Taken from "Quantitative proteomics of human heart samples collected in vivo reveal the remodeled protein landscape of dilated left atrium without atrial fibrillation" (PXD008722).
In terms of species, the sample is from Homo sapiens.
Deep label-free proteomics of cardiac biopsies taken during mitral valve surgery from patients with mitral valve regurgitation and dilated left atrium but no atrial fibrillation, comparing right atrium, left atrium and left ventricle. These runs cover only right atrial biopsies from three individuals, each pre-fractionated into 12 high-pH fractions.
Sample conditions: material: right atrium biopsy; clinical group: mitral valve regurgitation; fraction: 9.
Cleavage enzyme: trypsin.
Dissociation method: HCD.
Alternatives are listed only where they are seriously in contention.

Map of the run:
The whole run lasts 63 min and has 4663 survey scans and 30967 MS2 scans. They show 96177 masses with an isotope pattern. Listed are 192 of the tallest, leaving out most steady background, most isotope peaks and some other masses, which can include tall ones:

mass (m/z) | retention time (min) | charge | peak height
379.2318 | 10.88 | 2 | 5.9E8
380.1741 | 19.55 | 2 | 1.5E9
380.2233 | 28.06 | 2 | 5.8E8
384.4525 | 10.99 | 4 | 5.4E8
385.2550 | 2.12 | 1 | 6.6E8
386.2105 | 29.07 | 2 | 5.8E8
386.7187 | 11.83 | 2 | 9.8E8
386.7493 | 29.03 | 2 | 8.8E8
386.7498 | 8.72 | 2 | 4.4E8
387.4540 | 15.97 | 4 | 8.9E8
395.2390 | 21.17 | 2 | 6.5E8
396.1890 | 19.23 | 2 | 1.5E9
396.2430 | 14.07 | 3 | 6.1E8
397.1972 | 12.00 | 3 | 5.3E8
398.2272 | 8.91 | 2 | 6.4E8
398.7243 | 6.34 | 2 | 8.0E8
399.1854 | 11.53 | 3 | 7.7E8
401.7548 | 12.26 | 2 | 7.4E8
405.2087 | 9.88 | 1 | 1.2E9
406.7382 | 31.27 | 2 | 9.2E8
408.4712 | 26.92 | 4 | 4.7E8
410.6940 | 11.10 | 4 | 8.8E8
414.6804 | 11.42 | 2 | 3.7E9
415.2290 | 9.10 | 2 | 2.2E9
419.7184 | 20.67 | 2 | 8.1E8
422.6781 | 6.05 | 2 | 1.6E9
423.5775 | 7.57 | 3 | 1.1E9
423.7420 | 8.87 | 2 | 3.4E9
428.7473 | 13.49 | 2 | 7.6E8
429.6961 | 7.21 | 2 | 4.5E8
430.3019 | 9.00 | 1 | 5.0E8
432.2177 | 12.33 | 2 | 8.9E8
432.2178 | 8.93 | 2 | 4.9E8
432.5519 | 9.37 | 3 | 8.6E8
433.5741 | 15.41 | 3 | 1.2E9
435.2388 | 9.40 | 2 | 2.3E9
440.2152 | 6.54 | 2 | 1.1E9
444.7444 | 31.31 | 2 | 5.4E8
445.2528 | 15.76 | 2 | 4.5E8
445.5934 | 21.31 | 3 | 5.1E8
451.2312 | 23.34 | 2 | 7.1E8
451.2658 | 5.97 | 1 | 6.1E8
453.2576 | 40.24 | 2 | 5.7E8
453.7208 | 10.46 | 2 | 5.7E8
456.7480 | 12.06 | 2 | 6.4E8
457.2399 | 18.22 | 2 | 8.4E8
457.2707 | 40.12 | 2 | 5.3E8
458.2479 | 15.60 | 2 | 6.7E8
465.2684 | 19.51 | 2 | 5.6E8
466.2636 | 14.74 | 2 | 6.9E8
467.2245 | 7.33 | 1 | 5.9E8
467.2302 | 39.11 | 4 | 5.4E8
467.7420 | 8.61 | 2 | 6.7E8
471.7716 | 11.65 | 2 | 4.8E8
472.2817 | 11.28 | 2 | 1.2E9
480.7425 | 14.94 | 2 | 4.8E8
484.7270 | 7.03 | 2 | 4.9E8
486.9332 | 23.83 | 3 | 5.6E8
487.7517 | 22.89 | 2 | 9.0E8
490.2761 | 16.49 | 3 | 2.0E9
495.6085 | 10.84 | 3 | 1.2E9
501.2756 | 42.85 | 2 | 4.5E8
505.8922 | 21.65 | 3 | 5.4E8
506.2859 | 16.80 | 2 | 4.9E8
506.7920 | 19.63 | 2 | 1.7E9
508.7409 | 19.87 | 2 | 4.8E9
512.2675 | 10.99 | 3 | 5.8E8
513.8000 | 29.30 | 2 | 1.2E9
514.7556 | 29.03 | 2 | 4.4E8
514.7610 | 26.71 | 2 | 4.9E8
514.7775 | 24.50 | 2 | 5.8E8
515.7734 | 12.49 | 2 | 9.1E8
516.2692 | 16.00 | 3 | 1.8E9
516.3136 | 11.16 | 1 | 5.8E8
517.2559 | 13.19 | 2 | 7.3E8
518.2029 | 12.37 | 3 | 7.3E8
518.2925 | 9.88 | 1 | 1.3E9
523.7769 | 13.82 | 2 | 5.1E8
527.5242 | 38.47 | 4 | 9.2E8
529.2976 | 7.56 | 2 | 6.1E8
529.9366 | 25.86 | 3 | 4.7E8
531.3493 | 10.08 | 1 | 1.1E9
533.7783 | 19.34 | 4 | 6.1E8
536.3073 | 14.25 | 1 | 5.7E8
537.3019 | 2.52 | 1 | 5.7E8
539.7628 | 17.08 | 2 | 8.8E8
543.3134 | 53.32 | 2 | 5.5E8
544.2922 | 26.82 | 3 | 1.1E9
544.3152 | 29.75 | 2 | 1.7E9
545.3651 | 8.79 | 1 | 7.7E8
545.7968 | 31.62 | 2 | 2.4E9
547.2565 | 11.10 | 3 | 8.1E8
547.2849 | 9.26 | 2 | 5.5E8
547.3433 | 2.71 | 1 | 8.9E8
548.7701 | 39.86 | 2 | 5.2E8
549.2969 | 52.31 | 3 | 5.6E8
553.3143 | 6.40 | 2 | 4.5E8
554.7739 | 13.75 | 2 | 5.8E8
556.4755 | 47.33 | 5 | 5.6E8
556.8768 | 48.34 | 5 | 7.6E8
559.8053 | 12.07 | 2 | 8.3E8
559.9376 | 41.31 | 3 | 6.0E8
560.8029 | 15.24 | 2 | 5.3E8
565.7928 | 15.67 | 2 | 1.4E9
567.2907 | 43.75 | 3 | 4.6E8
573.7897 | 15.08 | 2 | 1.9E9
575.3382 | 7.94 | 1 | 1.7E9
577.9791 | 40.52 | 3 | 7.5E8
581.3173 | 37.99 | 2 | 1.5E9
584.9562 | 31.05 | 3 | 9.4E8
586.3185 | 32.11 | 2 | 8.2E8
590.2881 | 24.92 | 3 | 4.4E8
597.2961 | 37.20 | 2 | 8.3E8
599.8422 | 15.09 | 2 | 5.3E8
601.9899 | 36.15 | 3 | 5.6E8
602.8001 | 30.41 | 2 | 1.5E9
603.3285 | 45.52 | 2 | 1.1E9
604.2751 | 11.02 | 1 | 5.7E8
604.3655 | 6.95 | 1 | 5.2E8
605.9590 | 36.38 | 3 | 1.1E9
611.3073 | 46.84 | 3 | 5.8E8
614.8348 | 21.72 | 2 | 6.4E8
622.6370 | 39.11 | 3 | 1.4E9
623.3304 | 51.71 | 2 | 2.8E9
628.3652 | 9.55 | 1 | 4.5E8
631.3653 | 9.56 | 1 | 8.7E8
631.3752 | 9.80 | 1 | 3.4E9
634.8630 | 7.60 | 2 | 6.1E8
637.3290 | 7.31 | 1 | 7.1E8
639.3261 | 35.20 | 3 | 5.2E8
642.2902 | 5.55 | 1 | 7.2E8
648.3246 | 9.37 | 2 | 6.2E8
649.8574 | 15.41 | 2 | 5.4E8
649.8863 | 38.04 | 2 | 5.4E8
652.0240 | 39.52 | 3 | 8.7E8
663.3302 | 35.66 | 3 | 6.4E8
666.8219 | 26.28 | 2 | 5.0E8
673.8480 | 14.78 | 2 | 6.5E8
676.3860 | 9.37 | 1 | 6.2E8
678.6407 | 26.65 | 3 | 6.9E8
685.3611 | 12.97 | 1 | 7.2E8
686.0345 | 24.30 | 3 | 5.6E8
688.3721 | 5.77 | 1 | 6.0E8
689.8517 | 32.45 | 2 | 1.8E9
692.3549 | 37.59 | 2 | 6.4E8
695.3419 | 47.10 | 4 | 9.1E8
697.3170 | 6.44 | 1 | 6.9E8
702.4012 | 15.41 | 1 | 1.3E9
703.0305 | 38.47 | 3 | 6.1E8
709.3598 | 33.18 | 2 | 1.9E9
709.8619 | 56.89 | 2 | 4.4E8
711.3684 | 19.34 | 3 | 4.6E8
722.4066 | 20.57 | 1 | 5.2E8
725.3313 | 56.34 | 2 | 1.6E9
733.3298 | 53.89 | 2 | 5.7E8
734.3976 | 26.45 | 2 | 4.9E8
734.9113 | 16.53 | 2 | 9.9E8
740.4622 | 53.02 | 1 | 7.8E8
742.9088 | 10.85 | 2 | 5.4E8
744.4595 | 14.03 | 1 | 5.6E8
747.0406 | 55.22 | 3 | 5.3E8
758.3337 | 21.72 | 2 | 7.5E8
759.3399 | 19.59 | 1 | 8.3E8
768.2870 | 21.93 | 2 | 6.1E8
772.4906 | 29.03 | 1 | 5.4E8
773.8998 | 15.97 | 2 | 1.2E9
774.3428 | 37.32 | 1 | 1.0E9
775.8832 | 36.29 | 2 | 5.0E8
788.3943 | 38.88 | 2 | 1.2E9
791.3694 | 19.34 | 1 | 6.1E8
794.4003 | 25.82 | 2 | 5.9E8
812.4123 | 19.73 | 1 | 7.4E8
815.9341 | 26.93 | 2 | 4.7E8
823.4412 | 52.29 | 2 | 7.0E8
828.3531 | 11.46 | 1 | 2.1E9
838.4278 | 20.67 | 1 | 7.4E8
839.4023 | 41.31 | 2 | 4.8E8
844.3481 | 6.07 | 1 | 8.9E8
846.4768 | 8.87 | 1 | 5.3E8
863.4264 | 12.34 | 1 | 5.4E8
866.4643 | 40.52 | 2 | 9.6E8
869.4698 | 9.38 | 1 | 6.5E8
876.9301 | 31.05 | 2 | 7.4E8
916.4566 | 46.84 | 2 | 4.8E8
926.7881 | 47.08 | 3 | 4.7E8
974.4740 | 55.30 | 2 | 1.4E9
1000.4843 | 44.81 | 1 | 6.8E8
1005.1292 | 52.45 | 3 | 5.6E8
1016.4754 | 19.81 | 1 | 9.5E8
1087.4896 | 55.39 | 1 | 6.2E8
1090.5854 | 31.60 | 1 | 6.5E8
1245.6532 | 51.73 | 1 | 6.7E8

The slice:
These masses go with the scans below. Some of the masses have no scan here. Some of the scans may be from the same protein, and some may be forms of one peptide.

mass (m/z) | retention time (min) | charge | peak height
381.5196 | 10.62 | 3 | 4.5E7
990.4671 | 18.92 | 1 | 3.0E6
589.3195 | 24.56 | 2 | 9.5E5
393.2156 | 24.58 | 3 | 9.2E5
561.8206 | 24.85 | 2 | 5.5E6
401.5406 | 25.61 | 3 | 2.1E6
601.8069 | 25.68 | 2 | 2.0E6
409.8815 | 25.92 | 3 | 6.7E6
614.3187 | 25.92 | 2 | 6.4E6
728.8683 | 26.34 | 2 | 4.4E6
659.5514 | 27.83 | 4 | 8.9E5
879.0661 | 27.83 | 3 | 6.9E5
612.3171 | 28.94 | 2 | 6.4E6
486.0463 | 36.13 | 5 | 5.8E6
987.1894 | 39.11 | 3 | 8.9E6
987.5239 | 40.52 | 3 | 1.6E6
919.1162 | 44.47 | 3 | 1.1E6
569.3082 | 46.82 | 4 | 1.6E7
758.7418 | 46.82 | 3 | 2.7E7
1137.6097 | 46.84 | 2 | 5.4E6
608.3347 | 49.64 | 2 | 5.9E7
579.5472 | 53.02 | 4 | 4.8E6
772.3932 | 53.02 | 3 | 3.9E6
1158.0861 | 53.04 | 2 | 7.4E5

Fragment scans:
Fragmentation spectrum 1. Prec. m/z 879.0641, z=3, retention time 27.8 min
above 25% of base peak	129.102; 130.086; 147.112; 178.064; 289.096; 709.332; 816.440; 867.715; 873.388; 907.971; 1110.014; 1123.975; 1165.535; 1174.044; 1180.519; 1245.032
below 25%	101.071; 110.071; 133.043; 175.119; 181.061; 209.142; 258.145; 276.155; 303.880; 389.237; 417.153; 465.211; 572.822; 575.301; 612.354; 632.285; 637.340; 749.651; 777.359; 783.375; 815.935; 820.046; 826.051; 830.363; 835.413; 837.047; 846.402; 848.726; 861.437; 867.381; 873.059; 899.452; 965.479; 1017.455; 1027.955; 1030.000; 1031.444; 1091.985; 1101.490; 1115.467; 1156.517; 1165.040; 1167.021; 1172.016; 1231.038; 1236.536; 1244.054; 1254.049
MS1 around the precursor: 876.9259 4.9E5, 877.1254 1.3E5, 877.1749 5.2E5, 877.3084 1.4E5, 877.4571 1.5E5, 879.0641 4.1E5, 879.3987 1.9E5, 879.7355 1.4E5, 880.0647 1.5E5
Peptide: C[Carbamidomethyl]QQC[Carbamidomethyl]EDQQREEATRLQGELEK (0.99)
Annotation:
immonium Q: 101.071
y1-H2O: 129.102
y1-NH3: 130.086
a1: 133.043
y1: 147.112
y2-H2O: 258.145
y2: 276.155
b2: 289.096
y3: 389.237
b3: 417.153
y10^2: 572.822
y5: 575.301
y11^2: 637.340
y7: 816.440
precursor-H2O^3: 873.059
precursor-NH3^3: 873.388
y15-NH3^2: 899.452
y15^2: 907.971
y16^2: 965.479
y17^2: 1030.000
y18-NH3^2: 1101.490
y18^2: 1110.014
b18-NH3^2: 1115.467
b18^2: 1123.975
y19-H2O^2: 1165.040
y19-NH3^2: 1165.535
b19-NH3^2: 1172.016
y19^2: 1174.044
b19^2: 1180.519
b20-NH3^2: 1236.536
b20^2: 1245.032

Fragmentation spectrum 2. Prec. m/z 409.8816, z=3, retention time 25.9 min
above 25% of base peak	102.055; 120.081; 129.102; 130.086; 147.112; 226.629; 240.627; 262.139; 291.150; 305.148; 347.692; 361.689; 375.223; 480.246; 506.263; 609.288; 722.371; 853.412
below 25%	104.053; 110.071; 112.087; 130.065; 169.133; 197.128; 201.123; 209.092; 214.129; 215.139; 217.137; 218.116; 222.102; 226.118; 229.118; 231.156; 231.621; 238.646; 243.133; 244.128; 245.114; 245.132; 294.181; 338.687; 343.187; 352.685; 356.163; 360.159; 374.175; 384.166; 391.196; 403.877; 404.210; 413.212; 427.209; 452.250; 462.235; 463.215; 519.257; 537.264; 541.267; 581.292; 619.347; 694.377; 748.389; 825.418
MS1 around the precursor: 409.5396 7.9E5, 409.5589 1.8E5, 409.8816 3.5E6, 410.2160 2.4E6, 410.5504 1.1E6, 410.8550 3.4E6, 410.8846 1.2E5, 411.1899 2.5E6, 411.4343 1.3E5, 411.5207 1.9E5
Peptide: RWHELMLDK (0.99)
Annotation:
immonium E: 102.055
immonium M: 104.053
immonium H: 110.071
immonium R-NH3: 112.087
y1-H2O: 129.102
y1-NH3: 130.086
y1: 147.112
internal-LD-CO: 201.123
internal-EL-CO: 215.139
internal-LM-CO: 217.137
internal-LD: 229.118
b3-H2O^2: 231.621
b3^2: 240.627
internal-EL: 243.133
y2-H2O: 244.128
y2-NH3: 245.114
internal-LM: 245.132
y2: 262.139
b4^2: 305.148
b2: 343.187
b5-H2O^2: 352.685
internal-ELM-H2O: 356.163
internal-MLD: 360.159
b5^2: 361.689
internal-ELM: 374.175
y3: 375.223
precursor-H2O^3: 403.877
precursor-H2O^3 13C: 404.210
b6^2: 427.209
a3: 452.250
b3-H2O: 462.235
b3-NH3: 463.215
b3: 480.246
y4: 506.263
b8^2: 541.267
a4: 581.292
b4: 609.288
y5: 619.347
a5: 694.377
b5: 722.371
y6: 748.389
a6: 825.418
b6: 853.412

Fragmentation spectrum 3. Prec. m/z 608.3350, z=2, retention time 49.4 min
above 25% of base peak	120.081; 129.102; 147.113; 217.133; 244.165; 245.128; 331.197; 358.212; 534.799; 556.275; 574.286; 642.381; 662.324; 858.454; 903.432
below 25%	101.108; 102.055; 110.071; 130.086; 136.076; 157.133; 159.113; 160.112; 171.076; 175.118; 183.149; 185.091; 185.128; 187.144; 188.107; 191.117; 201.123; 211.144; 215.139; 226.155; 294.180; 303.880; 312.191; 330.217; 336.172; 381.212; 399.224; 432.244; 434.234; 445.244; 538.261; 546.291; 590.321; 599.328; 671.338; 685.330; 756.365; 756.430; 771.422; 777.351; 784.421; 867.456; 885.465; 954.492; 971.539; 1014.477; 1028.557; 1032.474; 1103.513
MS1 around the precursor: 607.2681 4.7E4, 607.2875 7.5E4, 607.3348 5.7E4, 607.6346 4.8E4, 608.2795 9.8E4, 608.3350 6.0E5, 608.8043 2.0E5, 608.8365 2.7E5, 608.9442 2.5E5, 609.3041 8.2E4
Peptide: FPLDTLIPDGK (0.60)
Annotation:
immonium K: 101.108
immonium F: 120.081
y1-H2O: 129.102
y1-NH3: 130.086
y1: 147.113
internal-PL-CO: 183.149
internal-TL-CO: 187.144
internal-PL: 211.144
internal-TL: 215.139
a2: 217.133
b2: 245.128
a3: 330.217
b3: 358.212
y10^2: 534.799
a5: 546.291
b5-H2O: 556.275
b5: 574.286
precursor-H2O^2: 599.328
y6: 642.381
y8: 858.454
y9: 971.539

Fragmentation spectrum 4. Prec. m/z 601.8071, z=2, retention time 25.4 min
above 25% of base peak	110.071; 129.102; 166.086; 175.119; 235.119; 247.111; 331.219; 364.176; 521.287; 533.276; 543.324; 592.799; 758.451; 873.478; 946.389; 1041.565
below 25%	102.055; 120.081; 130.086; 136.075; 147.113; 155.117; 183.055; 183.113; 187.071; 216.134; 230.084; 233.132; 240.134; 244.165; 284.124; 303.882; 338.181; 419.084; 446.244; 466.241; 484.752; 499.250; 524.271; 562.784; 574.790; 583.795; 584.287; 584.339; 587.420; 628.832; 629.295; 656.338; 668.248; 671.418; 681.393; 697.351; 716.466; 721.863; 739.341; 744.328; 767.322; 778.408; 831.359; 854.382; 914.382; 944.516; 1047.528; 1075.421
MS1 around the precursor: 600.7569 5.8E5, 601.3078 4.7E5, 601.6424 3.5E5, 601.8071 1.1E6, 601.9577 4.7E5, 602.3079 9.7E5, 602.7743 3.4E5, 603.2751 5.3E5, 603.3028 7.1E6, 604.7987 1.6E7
Peptide: HPFFLDDRR (0.95)
Annotation:
immonium H: 110.071
immonium F: 120.081
y1: 175.119
b2: 235.119
y2: 331.219
b3-H2O: 364.176
y3: 446.244
y7^2: 484.752
y8-H2O^2: 524.271
y8^2: 533.276
precursor-H2O^2: 592.799
b7-H2O: 854.382
y8-H2O: 1047.528
Looks chimeric with: VM[Oxidation]LGETNPADSKPGTIR (3+, m/z 601.31): b2 247.111, y5 543.324, y6 671.418, y7 758.451, y8 873.478, y9 944.516, y10 1041.565

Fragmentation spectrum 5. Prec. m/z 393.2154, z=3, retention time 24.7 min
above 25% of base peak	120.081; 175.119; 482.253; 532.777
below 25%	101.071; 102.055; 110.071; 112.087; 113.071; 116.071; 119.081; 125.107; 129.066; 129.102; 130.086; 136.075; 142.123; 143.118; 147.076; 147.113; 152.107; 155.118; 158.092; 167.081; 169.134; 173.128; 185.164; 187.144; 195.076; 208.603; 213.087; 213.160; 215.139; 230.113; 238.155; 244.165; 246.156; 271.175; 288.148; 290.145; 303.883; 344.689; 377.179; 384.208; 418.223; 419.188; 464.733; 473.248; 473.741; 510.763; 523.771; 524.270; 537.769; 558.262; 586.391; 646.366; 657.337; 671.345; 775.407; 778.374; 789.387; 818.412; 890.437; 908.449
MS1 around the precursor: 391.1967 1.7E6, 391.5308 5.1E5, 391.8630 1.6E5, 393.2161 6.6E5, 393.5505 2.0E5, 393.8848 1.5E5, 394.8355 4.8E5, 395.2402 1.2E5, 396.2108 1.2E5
Peptide: LTQFLREDR (0.99)
Annotation:
immonium Q: 101.071
immonium E: 102.055
immonium R-NH3: 112.087
immonium F: 120.081
y1-NH3: 158.092
y1: 175.119
a2: 187.144
b2: 215.139
internal-TQ: 230.113
y4^2: 288.148
y2: 290.145
y5^2: 344.689
internal-TQF: 377.179
y6^2: 418.223
y3: 419.188
y7-NH3^2: 473.741
y7^2: 482.253
y8-H2O^2: 523.771
y8-H2O^2 13C: 524.270
y8^2: 532.777
y4-NH3: 558.262
y5-NH3: 671.345
y6-NH3: 818.412

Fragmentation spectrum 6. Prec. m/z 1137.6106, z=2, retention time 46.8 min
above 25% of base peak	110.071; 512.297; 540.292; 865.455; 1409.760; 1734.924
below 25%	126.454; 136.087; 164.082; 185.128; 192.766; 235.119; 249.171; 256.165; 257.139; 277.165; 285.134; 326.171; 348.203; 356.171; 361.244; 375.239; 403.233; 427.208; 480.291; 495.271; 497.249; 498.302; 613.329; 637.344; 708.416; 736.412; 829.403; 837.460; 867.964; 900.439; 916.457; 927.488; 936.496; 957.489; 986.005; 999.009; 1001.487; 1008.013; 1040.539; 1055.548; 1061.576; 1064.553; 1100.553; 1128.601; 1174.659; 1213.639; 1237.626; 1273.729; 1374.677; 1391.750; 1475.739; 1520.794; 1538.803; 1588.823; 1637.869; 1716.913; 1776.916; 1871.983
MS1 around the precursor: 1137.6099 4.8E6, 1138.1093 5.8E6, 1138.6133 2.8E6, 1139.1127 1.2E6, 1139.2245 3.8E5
Peptide: ALAFHPVEPVLVTASEDHTLK (0.99)
Annotation:
immonium H: 110.071
b2: 185.128
internal-HP: 235.119
b3: 256.165
internal-FH-CO: 257.139
internal-FH: 285.134
internal-PVE: 326.171
internal-AFH: 356.171
y3: 361.244
a4: 375.239
b4: 403.233
y4-H2O: 480.291
y4: 498.302
a5: 512.297
b5: 540.292
y5: 613.329
b6: 637.344
a7: 708.416
b7: 736.412
y7: 829.403
a8: 837.460
b8: 865.455
y16^2: 867.964
y8: 900.439
y17-H2O^2: 927.488
y17^2: 936.496
b18^2: 957.489
b19-H2O^2: 999.009
y9: 1001.487
b19^2: 1008.013
b20-H2O^2: 1055.548
b10: 1061.576
b20^2: 1064.553
y10: 1100.553
precursor-H2O^2: 1128.601
b11: 1174.659
y11: 1213.639
b12: 1273.729
y13-H2O: 1391.750
y13: 1409.760
y14-H2O: 1520.794
y14: 1538.803
y15: 1637.869
y16-H2O: 1716.913
y16: 1734.924
b17: 1776.916
y17: 1871.983

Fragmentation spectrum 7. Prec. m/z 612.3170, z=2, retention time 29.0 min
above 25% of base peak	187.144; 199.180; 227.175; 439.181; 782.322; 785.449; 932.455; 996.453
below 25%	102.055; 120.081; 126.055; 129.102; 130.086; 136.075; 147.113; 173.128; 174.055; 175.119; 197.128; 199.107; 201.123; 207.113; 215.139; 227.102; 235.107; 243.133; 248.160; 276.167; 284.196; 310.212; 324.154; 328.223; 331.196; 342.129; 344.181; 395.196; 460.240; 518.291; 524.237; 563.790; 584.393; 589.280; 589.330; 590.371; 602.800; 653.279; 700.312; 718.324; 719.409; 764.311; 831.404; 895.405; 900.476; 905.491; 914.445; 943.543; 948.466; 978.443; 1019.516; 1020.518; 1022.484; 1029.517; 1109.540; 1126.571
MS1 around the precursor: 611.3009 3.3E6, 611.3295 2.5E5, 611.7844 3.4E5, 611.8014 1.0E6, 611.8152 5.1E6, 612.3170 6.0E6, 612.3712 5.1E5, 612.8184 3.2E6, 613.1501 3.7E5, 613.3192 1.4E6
Peptide: LITLEEEM[Oxidation]TK via the M+1 peak (0.90)
Annotation:
immonium E: 102.055
y1-H2O: 129.102
y1-NH3: 130.086
y1: 147.113
a2: 199.180
b2: 227.175
y2: 248.160
b3-H2O: 310.212
b3: 328.223
y3-CH4SO: 331.196
internal-TLE: 344.181
y3: 395.196
y4-CH4SO: 460.240
y4: 524.237
y5-CH4SO: 589.280
y5: 653.279
y6-CH4SO: 718.324
y6-H2O: 764.311
y6: 782.322
y7-CH4SO: 831.404
y7: 895.405
y8-CH4SO: 932.455
y8-H2O: 978.443
y8: 996.453
y9: 1109.540

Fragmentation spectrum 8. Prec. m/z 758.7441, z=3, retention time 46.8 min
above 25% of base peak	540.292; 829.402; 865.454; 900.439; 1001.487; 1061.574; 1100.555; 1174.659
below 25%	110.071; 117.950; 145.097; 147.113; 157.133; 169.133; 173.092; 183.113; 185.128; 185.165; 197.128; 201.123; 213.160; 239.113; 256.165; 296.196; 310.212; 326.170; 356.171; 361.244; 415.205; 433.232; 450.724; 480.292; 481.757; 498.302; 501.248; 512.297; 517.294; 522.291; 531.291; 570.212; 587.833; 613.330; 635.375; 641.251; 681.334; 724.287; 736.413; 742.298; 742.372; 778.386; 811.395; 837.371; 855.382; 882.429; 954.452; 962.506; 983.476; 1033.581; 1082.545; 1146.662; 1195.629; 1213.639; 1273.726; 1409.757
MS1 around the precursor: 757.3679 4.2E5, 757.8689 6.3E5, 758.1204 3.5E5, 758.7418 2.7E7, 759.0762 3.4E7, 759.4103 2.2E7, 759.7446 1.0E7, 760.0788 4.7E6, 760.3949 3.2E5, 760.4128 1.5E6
Same neutral mass as scan 6, in a different charge state and at about the same time. The peaks in common include scan 6's y4, y5, y7, y8, y9, y10, y11 and y13.
Peptide: ALAFHPVEPVLVTASEDHTLK (0.99)
Annotation:
immonium H: 110.071
internal-TA-CO: 145.097
y1: 147.113
a2: 157.133
internal-PV-CO: 169.133
internal-TA: 173.092
internal-VT-H2O: 183.113
b2: 185.128
internal-VL-CO: 185.165
internal-PV: 197.128
internal-VT: 201.123
internal-VL: 213.160
internal-HT: 239.113
b3: 256.165
internal-PVL: 310.212
internal-PVE: 326.170
internal-AFH: 356.171
y3: 361.244
y7^2: 415.205
b8^2: 433.232
y8^2: 450.724
y4-H2O: 480.292
b9^2: 481.757
y4: 498.302
y9^2: 501.248
a5: 512.297
internal-PVEPV: 522.291
b10^2: 531.291
b5: 540.292
b11^2: 587.833
y5: 613.330
internal-PVEPVL: 635.375
b7: 736.413
y6: 742.372
y7-H2O: 811.395
y7: 829.402
b8: 865.454
y8-H2O: 882.429
y8: 900.439
b9: 962.506
y9-H2O: 983.476
y9: 1001.487
a10: 1033.581
b10: 1061.574
y10-H2O: 1082.545
y10: 1100.555
a11: 1146.662
b11: 1174.659
y11-H2O: 1195.629
y11: 1213.639
b12: 1273.726
y13: 1409.757

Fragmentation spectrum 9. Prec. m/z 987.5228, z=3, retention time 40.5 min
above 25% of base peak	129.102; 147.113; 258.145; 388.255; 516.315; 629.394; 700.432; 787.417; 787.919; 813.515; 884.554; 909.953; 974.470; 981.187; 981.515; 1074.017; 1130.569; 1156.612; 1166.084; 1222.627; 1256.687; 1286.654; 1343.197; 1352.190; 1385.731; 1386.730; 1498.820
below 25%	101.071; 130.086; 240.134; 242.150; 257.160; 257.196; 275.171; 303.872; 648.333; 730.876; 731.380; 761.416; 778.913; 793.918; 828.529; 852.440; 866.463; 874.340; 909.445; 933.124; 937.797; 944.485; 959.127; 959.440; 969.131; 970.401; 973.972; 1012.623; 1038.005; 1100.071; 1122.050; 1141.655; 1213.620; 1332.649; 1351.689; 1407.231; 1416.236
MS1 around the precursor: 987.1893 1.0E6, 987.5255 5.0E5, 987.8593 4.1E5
Peptide: WLSMNVLMLDEKRVMVDANEVPIQK via the M+2 peak (0.45); QGFIDLPEFPFGLEPRVATRWDIQK via the M+1 peak (0.20)
The evidence is split between these peptides.
Annotation for the leading candidate:
immonium Q: 101.071
y1-H2O: 129.102
y1-NH3: 130.086
y1: 147.113
y2-H2O: 257.160
y2-NH3: 258.145
y2: 275.171
y3: 388.255
b12^2: 730.876
b12^2 13C: 731.380
precursor-NH3^3: 981.187
precursor-NH3^3 13C: 981.515
y22^2: 1286.654
b11: 1332.649
y24^2: 1386.730
y13: 1498.820

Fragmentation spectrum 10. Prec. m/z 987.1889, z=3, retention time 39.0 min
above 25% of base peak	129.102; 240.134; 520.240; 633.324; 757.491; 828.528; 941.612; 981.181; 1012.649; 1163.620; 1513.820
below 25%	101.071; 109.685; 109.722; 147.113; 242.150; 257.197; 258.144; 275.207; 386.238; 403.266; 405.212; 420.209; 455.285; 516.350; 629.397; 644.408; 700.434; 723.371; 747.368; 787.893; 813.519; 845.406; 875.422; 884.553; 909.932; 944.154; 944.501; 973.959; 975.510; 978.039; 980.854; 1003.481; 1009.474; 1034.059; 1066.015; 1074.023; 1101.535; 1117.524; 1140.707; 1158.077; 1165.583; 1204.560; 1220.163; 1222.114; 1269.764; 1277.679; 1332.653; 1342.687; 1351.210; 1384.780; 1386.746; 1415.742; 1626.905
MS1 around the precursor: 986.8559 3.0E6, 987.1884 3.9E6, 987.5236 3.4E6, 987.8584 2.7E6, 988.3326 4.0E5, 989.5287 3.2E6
Peptide: WLSMNVLMLDEKRVMVDANEVPIQK via the M+1 peak (0.15); SFDVNKPGC[Carbamidomethyl]EVDDLKGGVAGGSILKGVLK (0.10)
The evidence is split between these peptides.
Annotation for the leading candidate:
immonium Q: 101.071
y1-H2O: 129.102
y1: 147.113
y2-NH3: 258.144
precursor-H2O^3: 980.854
precursor-NH3^3: 981.181
y22-H2O^2: 1277.679
b11: 1332.653
y12: 1342.687
y24^2: 1386.746
y14: 1626.905

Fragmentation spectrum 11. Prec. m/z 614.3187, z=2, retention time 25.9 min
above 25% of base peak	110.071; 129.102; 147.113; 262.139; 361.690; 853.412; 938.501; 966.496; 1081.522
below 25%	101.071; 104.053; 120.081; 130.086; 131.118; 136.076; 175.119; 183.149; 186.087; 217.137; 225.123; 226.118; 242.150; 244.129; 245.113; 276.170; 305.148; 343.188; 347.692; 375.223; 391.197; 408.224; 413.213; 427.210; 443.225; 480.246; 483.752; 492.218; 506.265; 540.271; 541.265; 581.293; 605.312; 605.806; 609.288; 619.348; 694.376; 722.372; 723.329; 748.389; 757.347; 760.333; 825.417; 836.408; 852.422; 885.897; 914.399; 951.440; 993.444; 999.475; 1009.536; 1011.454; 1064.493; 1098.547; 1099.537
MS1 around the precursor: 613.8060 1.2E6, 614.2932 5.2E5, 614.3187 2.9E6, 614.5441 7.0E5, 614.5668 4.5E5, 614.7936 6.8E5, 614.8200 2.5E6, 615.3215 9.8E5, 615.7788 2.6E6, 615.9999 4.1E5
The same neutral mass as scan 2, at another charge and at about the same time. Recurring here: scan 2's b6^2, b8^2, y1, y2, y3, y4, y5 and y6.
Peptide: RWHELMLDK (0.99)
Annotation:
immonium M: 104.053
immonium H: 110.071
y1-H2O: 129.102
y1-NH3: 130.086
y1: 147.113
y2-H2O: 244.129
y2-NH3: 245.113
y2: 262.139
b4^2: 305.148
b2: 343.188
b5^2: 361.690
y3: 375.223
b6^2: 427.210
y7^2: 443.225
b3: 480.246
b7^2: 483.752
y4: 506.265
b8^2: 541.265
a4: 581.293
precursor-H2O^2: 605.312
precursor-NH3^2: 605.806
b4: 609.288
y5: 619.348
a5: 694.376
b5: 722.372
y6: 748.389
a6: 825.417
b6: 853.412
a7: 938.501
b7: 966.496
b8-NH3: 1064.493
b8: 1081.522

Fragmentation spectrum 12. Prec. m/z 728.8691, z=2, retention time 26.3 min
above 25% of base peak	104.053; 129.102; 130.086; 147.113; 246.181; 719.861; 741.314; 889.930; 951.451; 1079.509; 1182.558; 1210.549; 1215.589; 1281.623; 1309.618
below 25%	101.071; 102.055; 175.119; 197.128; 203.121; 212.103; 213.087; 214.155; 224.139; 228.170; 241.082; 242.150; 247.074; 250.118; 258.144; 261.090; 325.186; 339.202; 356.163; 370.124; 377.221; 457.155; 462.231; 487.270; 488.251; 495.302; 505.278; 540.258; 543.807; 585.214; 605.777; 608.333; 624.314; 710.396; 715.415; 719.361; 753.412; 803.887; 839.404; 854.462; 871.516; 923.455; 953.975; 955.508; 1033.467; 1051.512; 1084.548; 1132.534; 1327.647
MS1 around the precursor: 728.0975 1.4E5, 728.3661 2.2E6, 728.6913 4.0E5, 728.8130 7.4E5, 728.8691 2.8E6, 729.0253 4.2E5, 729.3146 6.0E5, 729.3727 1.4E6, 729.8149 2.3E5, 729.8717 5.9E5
Peptide: QLMETTTEFTKK (0.99)
Annotation:
a1: 101.071
immonium E: 102.055
immonium M: 104.053
y1-H2O: 129.102
y1-NH3: 130.086
y1: 147.113
a2: 214.155
b2-H2O: 224.139
b2: 242.150
b3-NH3: 356.163
precursor-H2O^2: 719.861
y6: 753.412
y7: 854.462
y8: 955.508
y9: 1084.548
y10: 1215.589

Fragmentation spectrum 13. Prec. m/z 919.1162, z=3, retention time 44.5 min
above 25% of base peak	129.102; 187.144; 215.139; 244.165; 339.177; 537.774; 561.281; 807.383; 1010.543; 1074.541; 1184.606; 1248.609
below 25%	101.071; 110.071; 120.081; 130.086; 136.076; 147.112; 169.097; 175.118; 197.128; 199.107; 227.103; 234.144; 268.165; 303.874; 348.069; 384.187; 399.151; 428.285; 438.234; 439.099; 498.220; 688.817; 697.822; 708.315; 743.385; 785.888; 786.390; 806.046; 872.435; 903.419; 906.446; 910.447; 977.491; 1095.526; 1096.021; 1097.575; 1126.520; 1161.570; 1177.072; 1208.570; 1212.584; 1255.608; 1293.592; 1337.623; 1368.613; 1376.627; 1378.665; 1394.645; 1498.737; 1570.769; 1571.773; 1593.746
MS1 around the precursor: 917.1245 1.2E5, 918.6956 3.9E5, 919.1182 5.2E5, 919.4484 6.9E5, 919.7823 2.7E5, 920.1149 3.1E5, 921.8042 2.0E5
Peptide: TITSQW[Trp->Kynurenin]KEEDATLSSPAVVM[Oxidation]PTMGR (0.80)
Annotation:
immonium Q: 101.071
internal-PA: 169.097
y1: 175.118
a2: 187.144
b2-H2O: 197.128
internal-PT: 199.107
b2: 215.139
internal-PAV: 268.165
y10^2: 537.774
y5: 561.281
b12-H2O^2: 688.817
b12^2: 697.822
y6: 708.315
y7-CH4SO: 743.385
y7: 807.383
y8: 906.446
y9: 977.491
y10-CH4SO: 1010.543
y10: 1074.541
y11-CH4SO: 1097.575
y11: 1161.570
y12-CH4SO: 1184.606
y12: 1248.609
b11: 1293.592
b12-H2O: 1376.627
b12: 1394.645

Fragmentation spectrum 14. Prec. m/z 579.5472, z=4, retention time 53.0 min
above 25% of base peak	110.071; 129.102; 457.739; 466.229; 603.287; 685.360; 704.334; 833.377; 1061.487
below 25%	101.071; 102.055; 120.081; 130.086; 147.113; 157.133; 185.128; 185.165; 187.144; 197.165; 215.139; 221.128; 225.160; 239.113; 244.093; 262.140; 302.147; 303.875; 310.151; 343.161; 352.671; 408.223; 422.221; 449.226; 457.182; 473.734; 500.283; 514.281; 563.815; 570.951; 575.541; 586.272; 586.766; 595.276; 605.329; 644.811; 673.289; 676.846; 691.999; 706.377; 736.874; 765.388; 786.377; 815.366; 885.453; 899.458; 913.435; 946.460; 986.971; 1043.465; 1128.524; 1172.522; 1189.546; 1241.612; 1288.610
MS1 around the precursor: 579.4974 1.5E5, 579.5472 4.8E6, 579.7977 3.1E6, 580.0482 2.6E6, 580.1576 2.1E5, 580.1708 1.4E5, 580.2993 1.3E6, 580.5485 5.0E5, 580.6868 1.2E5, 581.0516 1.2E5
Peptide: KLTFDTHALVQDLETHGFDK (0.99)
Annotation:
immonium Q: 101.071
immonium E: 102.055
immonium H: 110.071
immonium F: 120.081
y1-H2O: 129.102
y1-NH3: 130.086
y1: 147.113
internal-AL-CO: 157.133
internal-AL: 185.128
internal-LT-CO: 187.144
internal-LT: 215.139
b2-NH3: 225.160
internal-TH: 239.113
internal-QD: 244.093
y2: 262.140
y5^2: 302.147
internal-THA: 310.151
internal-VQD: 343.161
y6^2: 352.671
b7^2: 422.221
b8-NH3^2: 449.226
internal-HGFD: 457.182
b8^2: 457.739
y4: 466.229
y8^2: 473.734
b9^2: 514.281
b10^2: 563.815
y15^3: 570.951
y10-NH3^2: 586.766
y10^2: 595.276
y5: 603.287
b5: 605.329
y11^2: 644.811
b12-NH3^2: 676.846
b12^2: 685.360
y18^3: 691.999
y6: 704.334
b6: 706.377
y13^2: 736.874
y7-H2O: 815.366
y7: 833.377
y16^2: 913.435
y8: 946.460
y17^2: 986.971
y9: 1061.487
y10-NH3: 1172.522
y10: 1189.546
y11: 1288.610

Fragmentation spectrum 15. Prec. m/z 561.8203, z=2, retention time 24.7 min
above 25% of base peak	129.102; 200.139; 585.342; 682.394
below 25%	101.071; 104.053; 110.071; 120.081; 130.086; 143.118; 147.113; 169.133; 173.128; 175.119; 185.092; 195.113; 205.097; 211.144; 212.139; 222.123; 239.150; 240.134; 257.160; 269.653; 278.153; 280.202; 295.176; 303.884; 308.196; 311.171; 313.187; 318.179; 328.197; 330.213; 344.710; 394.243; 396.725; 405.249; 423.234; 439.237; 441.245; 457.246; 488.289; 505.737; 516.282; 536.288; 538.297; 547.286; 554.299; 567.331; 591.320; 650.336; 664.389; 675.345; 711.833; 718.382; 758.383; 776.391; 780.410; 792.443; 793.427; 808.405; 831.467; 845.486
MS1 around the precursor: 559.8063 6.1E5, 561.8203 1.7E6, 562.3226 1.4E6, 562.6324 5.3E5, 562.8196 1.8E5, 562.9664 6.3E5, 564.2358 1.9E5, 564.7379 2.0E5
Peptide: [Acetyl]-AAKQPPPLMK (0.99)
Annotation:
immonium Q: 101.071
immonium M: 104.053
y1-H2O: 129.102
y1-NH3: 130.086
y1: 147.113
b2: 185.092
internal-PP: 195.113
internal-AK: 200.139
internal-PL: 211.144
internal-KQ: 257.160
b5^2: 269.653
y2: 278.153
b3-H2O: 295.176
internal-PPL: 308.196
b3: 313.187
b6^2: 318.179
internal-AKQ: 328.197
internal-PPPL: 405.249
b4-H2O: 423.234
internal-PPLM: 439.237
b4: 441.245
y4: 488.289
internal-PPPLM: 536.288
b5: 538.297
y5: 585.342
y6: 682.394
y7-NH3: 793.427
b8: 845.486

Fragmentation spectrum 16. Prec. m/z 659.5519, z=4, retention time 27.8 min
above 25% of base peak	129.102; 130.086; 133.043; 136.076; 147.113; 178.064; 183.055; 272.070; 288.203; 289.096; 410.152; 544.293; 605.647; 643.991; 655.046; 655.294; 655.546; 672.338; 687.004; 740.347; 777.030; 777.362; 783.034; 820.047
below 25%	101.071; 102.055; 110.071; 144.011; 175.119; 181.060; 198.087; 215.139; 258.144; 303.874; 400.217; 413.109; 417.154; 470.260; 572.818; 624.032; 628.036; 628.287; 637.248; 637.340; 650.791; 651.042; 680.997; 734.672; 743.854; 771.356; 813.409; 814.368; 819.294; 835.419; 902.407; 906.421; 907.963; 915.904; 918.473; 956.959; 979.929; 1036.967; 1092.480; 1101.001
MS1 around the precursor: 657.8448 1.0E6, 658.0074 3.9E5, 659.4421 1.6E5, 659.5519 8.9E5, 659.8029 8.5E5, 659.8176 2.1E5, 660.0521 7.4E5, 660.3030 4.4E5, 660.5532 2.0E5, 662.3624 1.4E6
Same neutral mass as scan 1, at another charge and at about the same time. Recurring here: that scan's b2, b3, y1, y10^2, y11^2 and y15^2.
Peptide: C[Carbamidomethyl]QQC[Carbamidomethyl]EDQQREEATRLQGELEK (0.90)
Annotation:
immonium Q: 101.071
immonium E: 102.055
y1-H2O: 129.102
y1-NH3: 130.086
a1: 133.043
y1: 147.113
y2-H2O: 258.144
b2-NH3: 272.070
b2: 289.096
y7-NH3^2: 400.217
b3: 417.154
y10^2: 572.818
y15^3: 605.647
y11^2: 637.340
y16^3: 643.991
precursor-H2O^4: 655.046
precursor-NH3^4: 655.294
precursor-NH3^4 13C: 655.546
y17^3: 687.004
y18^3: 740.347
y19^3: 783.034
y14-NH3^2: 835.419
y15^2: 907.963

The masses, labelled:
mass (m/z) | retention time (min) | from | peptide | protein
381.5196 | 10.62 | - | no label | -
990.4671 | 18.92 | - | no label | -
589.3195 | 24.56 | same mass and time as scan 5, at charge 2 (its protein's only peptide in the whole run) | LTQFLREDR | NUB1 (rests on one peptide)
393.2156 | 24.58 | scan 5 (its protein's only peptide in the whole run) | LTQFLREDR | NUB1 (rests on one peptide)
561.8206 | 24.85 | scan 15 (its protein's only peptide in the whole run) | [Acetyl]-AAKQPPPLMK | TP53I11 (rests on one peptide)
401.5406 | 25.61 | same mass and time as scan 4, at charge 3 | HPFFLDDRR | ASAH1
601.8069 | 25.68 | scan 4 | HPFFLDDRR | ASAH1
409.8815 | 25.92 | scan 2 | RWHELMLDK | ASAH1
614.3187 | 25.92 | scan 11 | RWHELMLDK | ASAH1
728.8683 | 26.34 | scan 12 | QLMETTTEFTKK | CCDC90B
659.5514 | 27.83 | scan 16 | C[Carbamidomethyl]QQC[Carbamidomethyl]EDQQREEATRLQGELEK | SLMAP
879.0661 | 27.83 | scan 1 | C[Carbamidomethyl]QQC[Carbamidomethyl]EDQQREEATRLQGELEK | SLMAP
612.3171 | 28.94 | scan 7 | LITLEEEM[Oxidation]TK via the M+1 peak | P4HB
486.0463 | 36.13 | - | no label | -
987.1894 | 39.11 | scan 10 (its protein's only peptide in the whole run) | WLSMNVLMLDEKRVMVDANEVPIQK via the M+1 peak (only a guess) | GATM, if the peptide is right (rests on one peptide)
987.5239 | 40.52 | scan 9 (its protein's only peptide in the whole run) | WLSMNVLMLDEKRVMVDANEVPIQK via the M+2 peak (only a guess) | GATM, if the peptide is right (rests on one peptide)
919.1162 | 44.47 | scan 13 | TITSQW[Trp->Kynurenin]KEEDATLSSPAVVM[Oxidation]PTMGR (uncertain) | ALDH6A1, if the peptide is right
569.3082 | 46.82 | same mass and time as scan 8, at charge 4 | ALAFHPVEPVLVTASEDHTLK | STRN3
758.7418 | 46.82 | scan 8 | ALAFHPVEPVLVTASEDHTLK | STRN3
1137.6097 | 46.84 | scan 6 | ALAFHPVEPVLVTASEDHTLK | STRN3
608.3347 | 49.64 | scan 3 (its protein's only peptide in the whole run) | FPLDTLIPDGK (uncertain) | FLT1, if the peptide is right (rests on one peptide)
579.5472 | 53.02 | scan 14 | KLTFDTHALVQDLETHGFDK | CCDC90B
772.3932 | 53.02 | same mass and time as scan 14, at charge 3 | KLTFDTHALVQDLETHGFDK | CCDC90B
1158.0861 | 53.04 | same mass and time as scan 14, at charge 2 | KLTFDTHALVQDLETHGFDK | CCDC90B

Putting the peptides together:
- Scans 2, 4 and 11: 2 peptides of Acid ceramidase (ASAH1, Q13510). These scans cover residues 61-69 and 326-334 of its 395 residues.
- Scans 12 and 14: 2 peptides of Coiled-coil domain-containing protein 90B, mitochondrial (CCDC90B, Q9GZT6). These scans cover residues 58-77 and 187-198 of its 254 residues.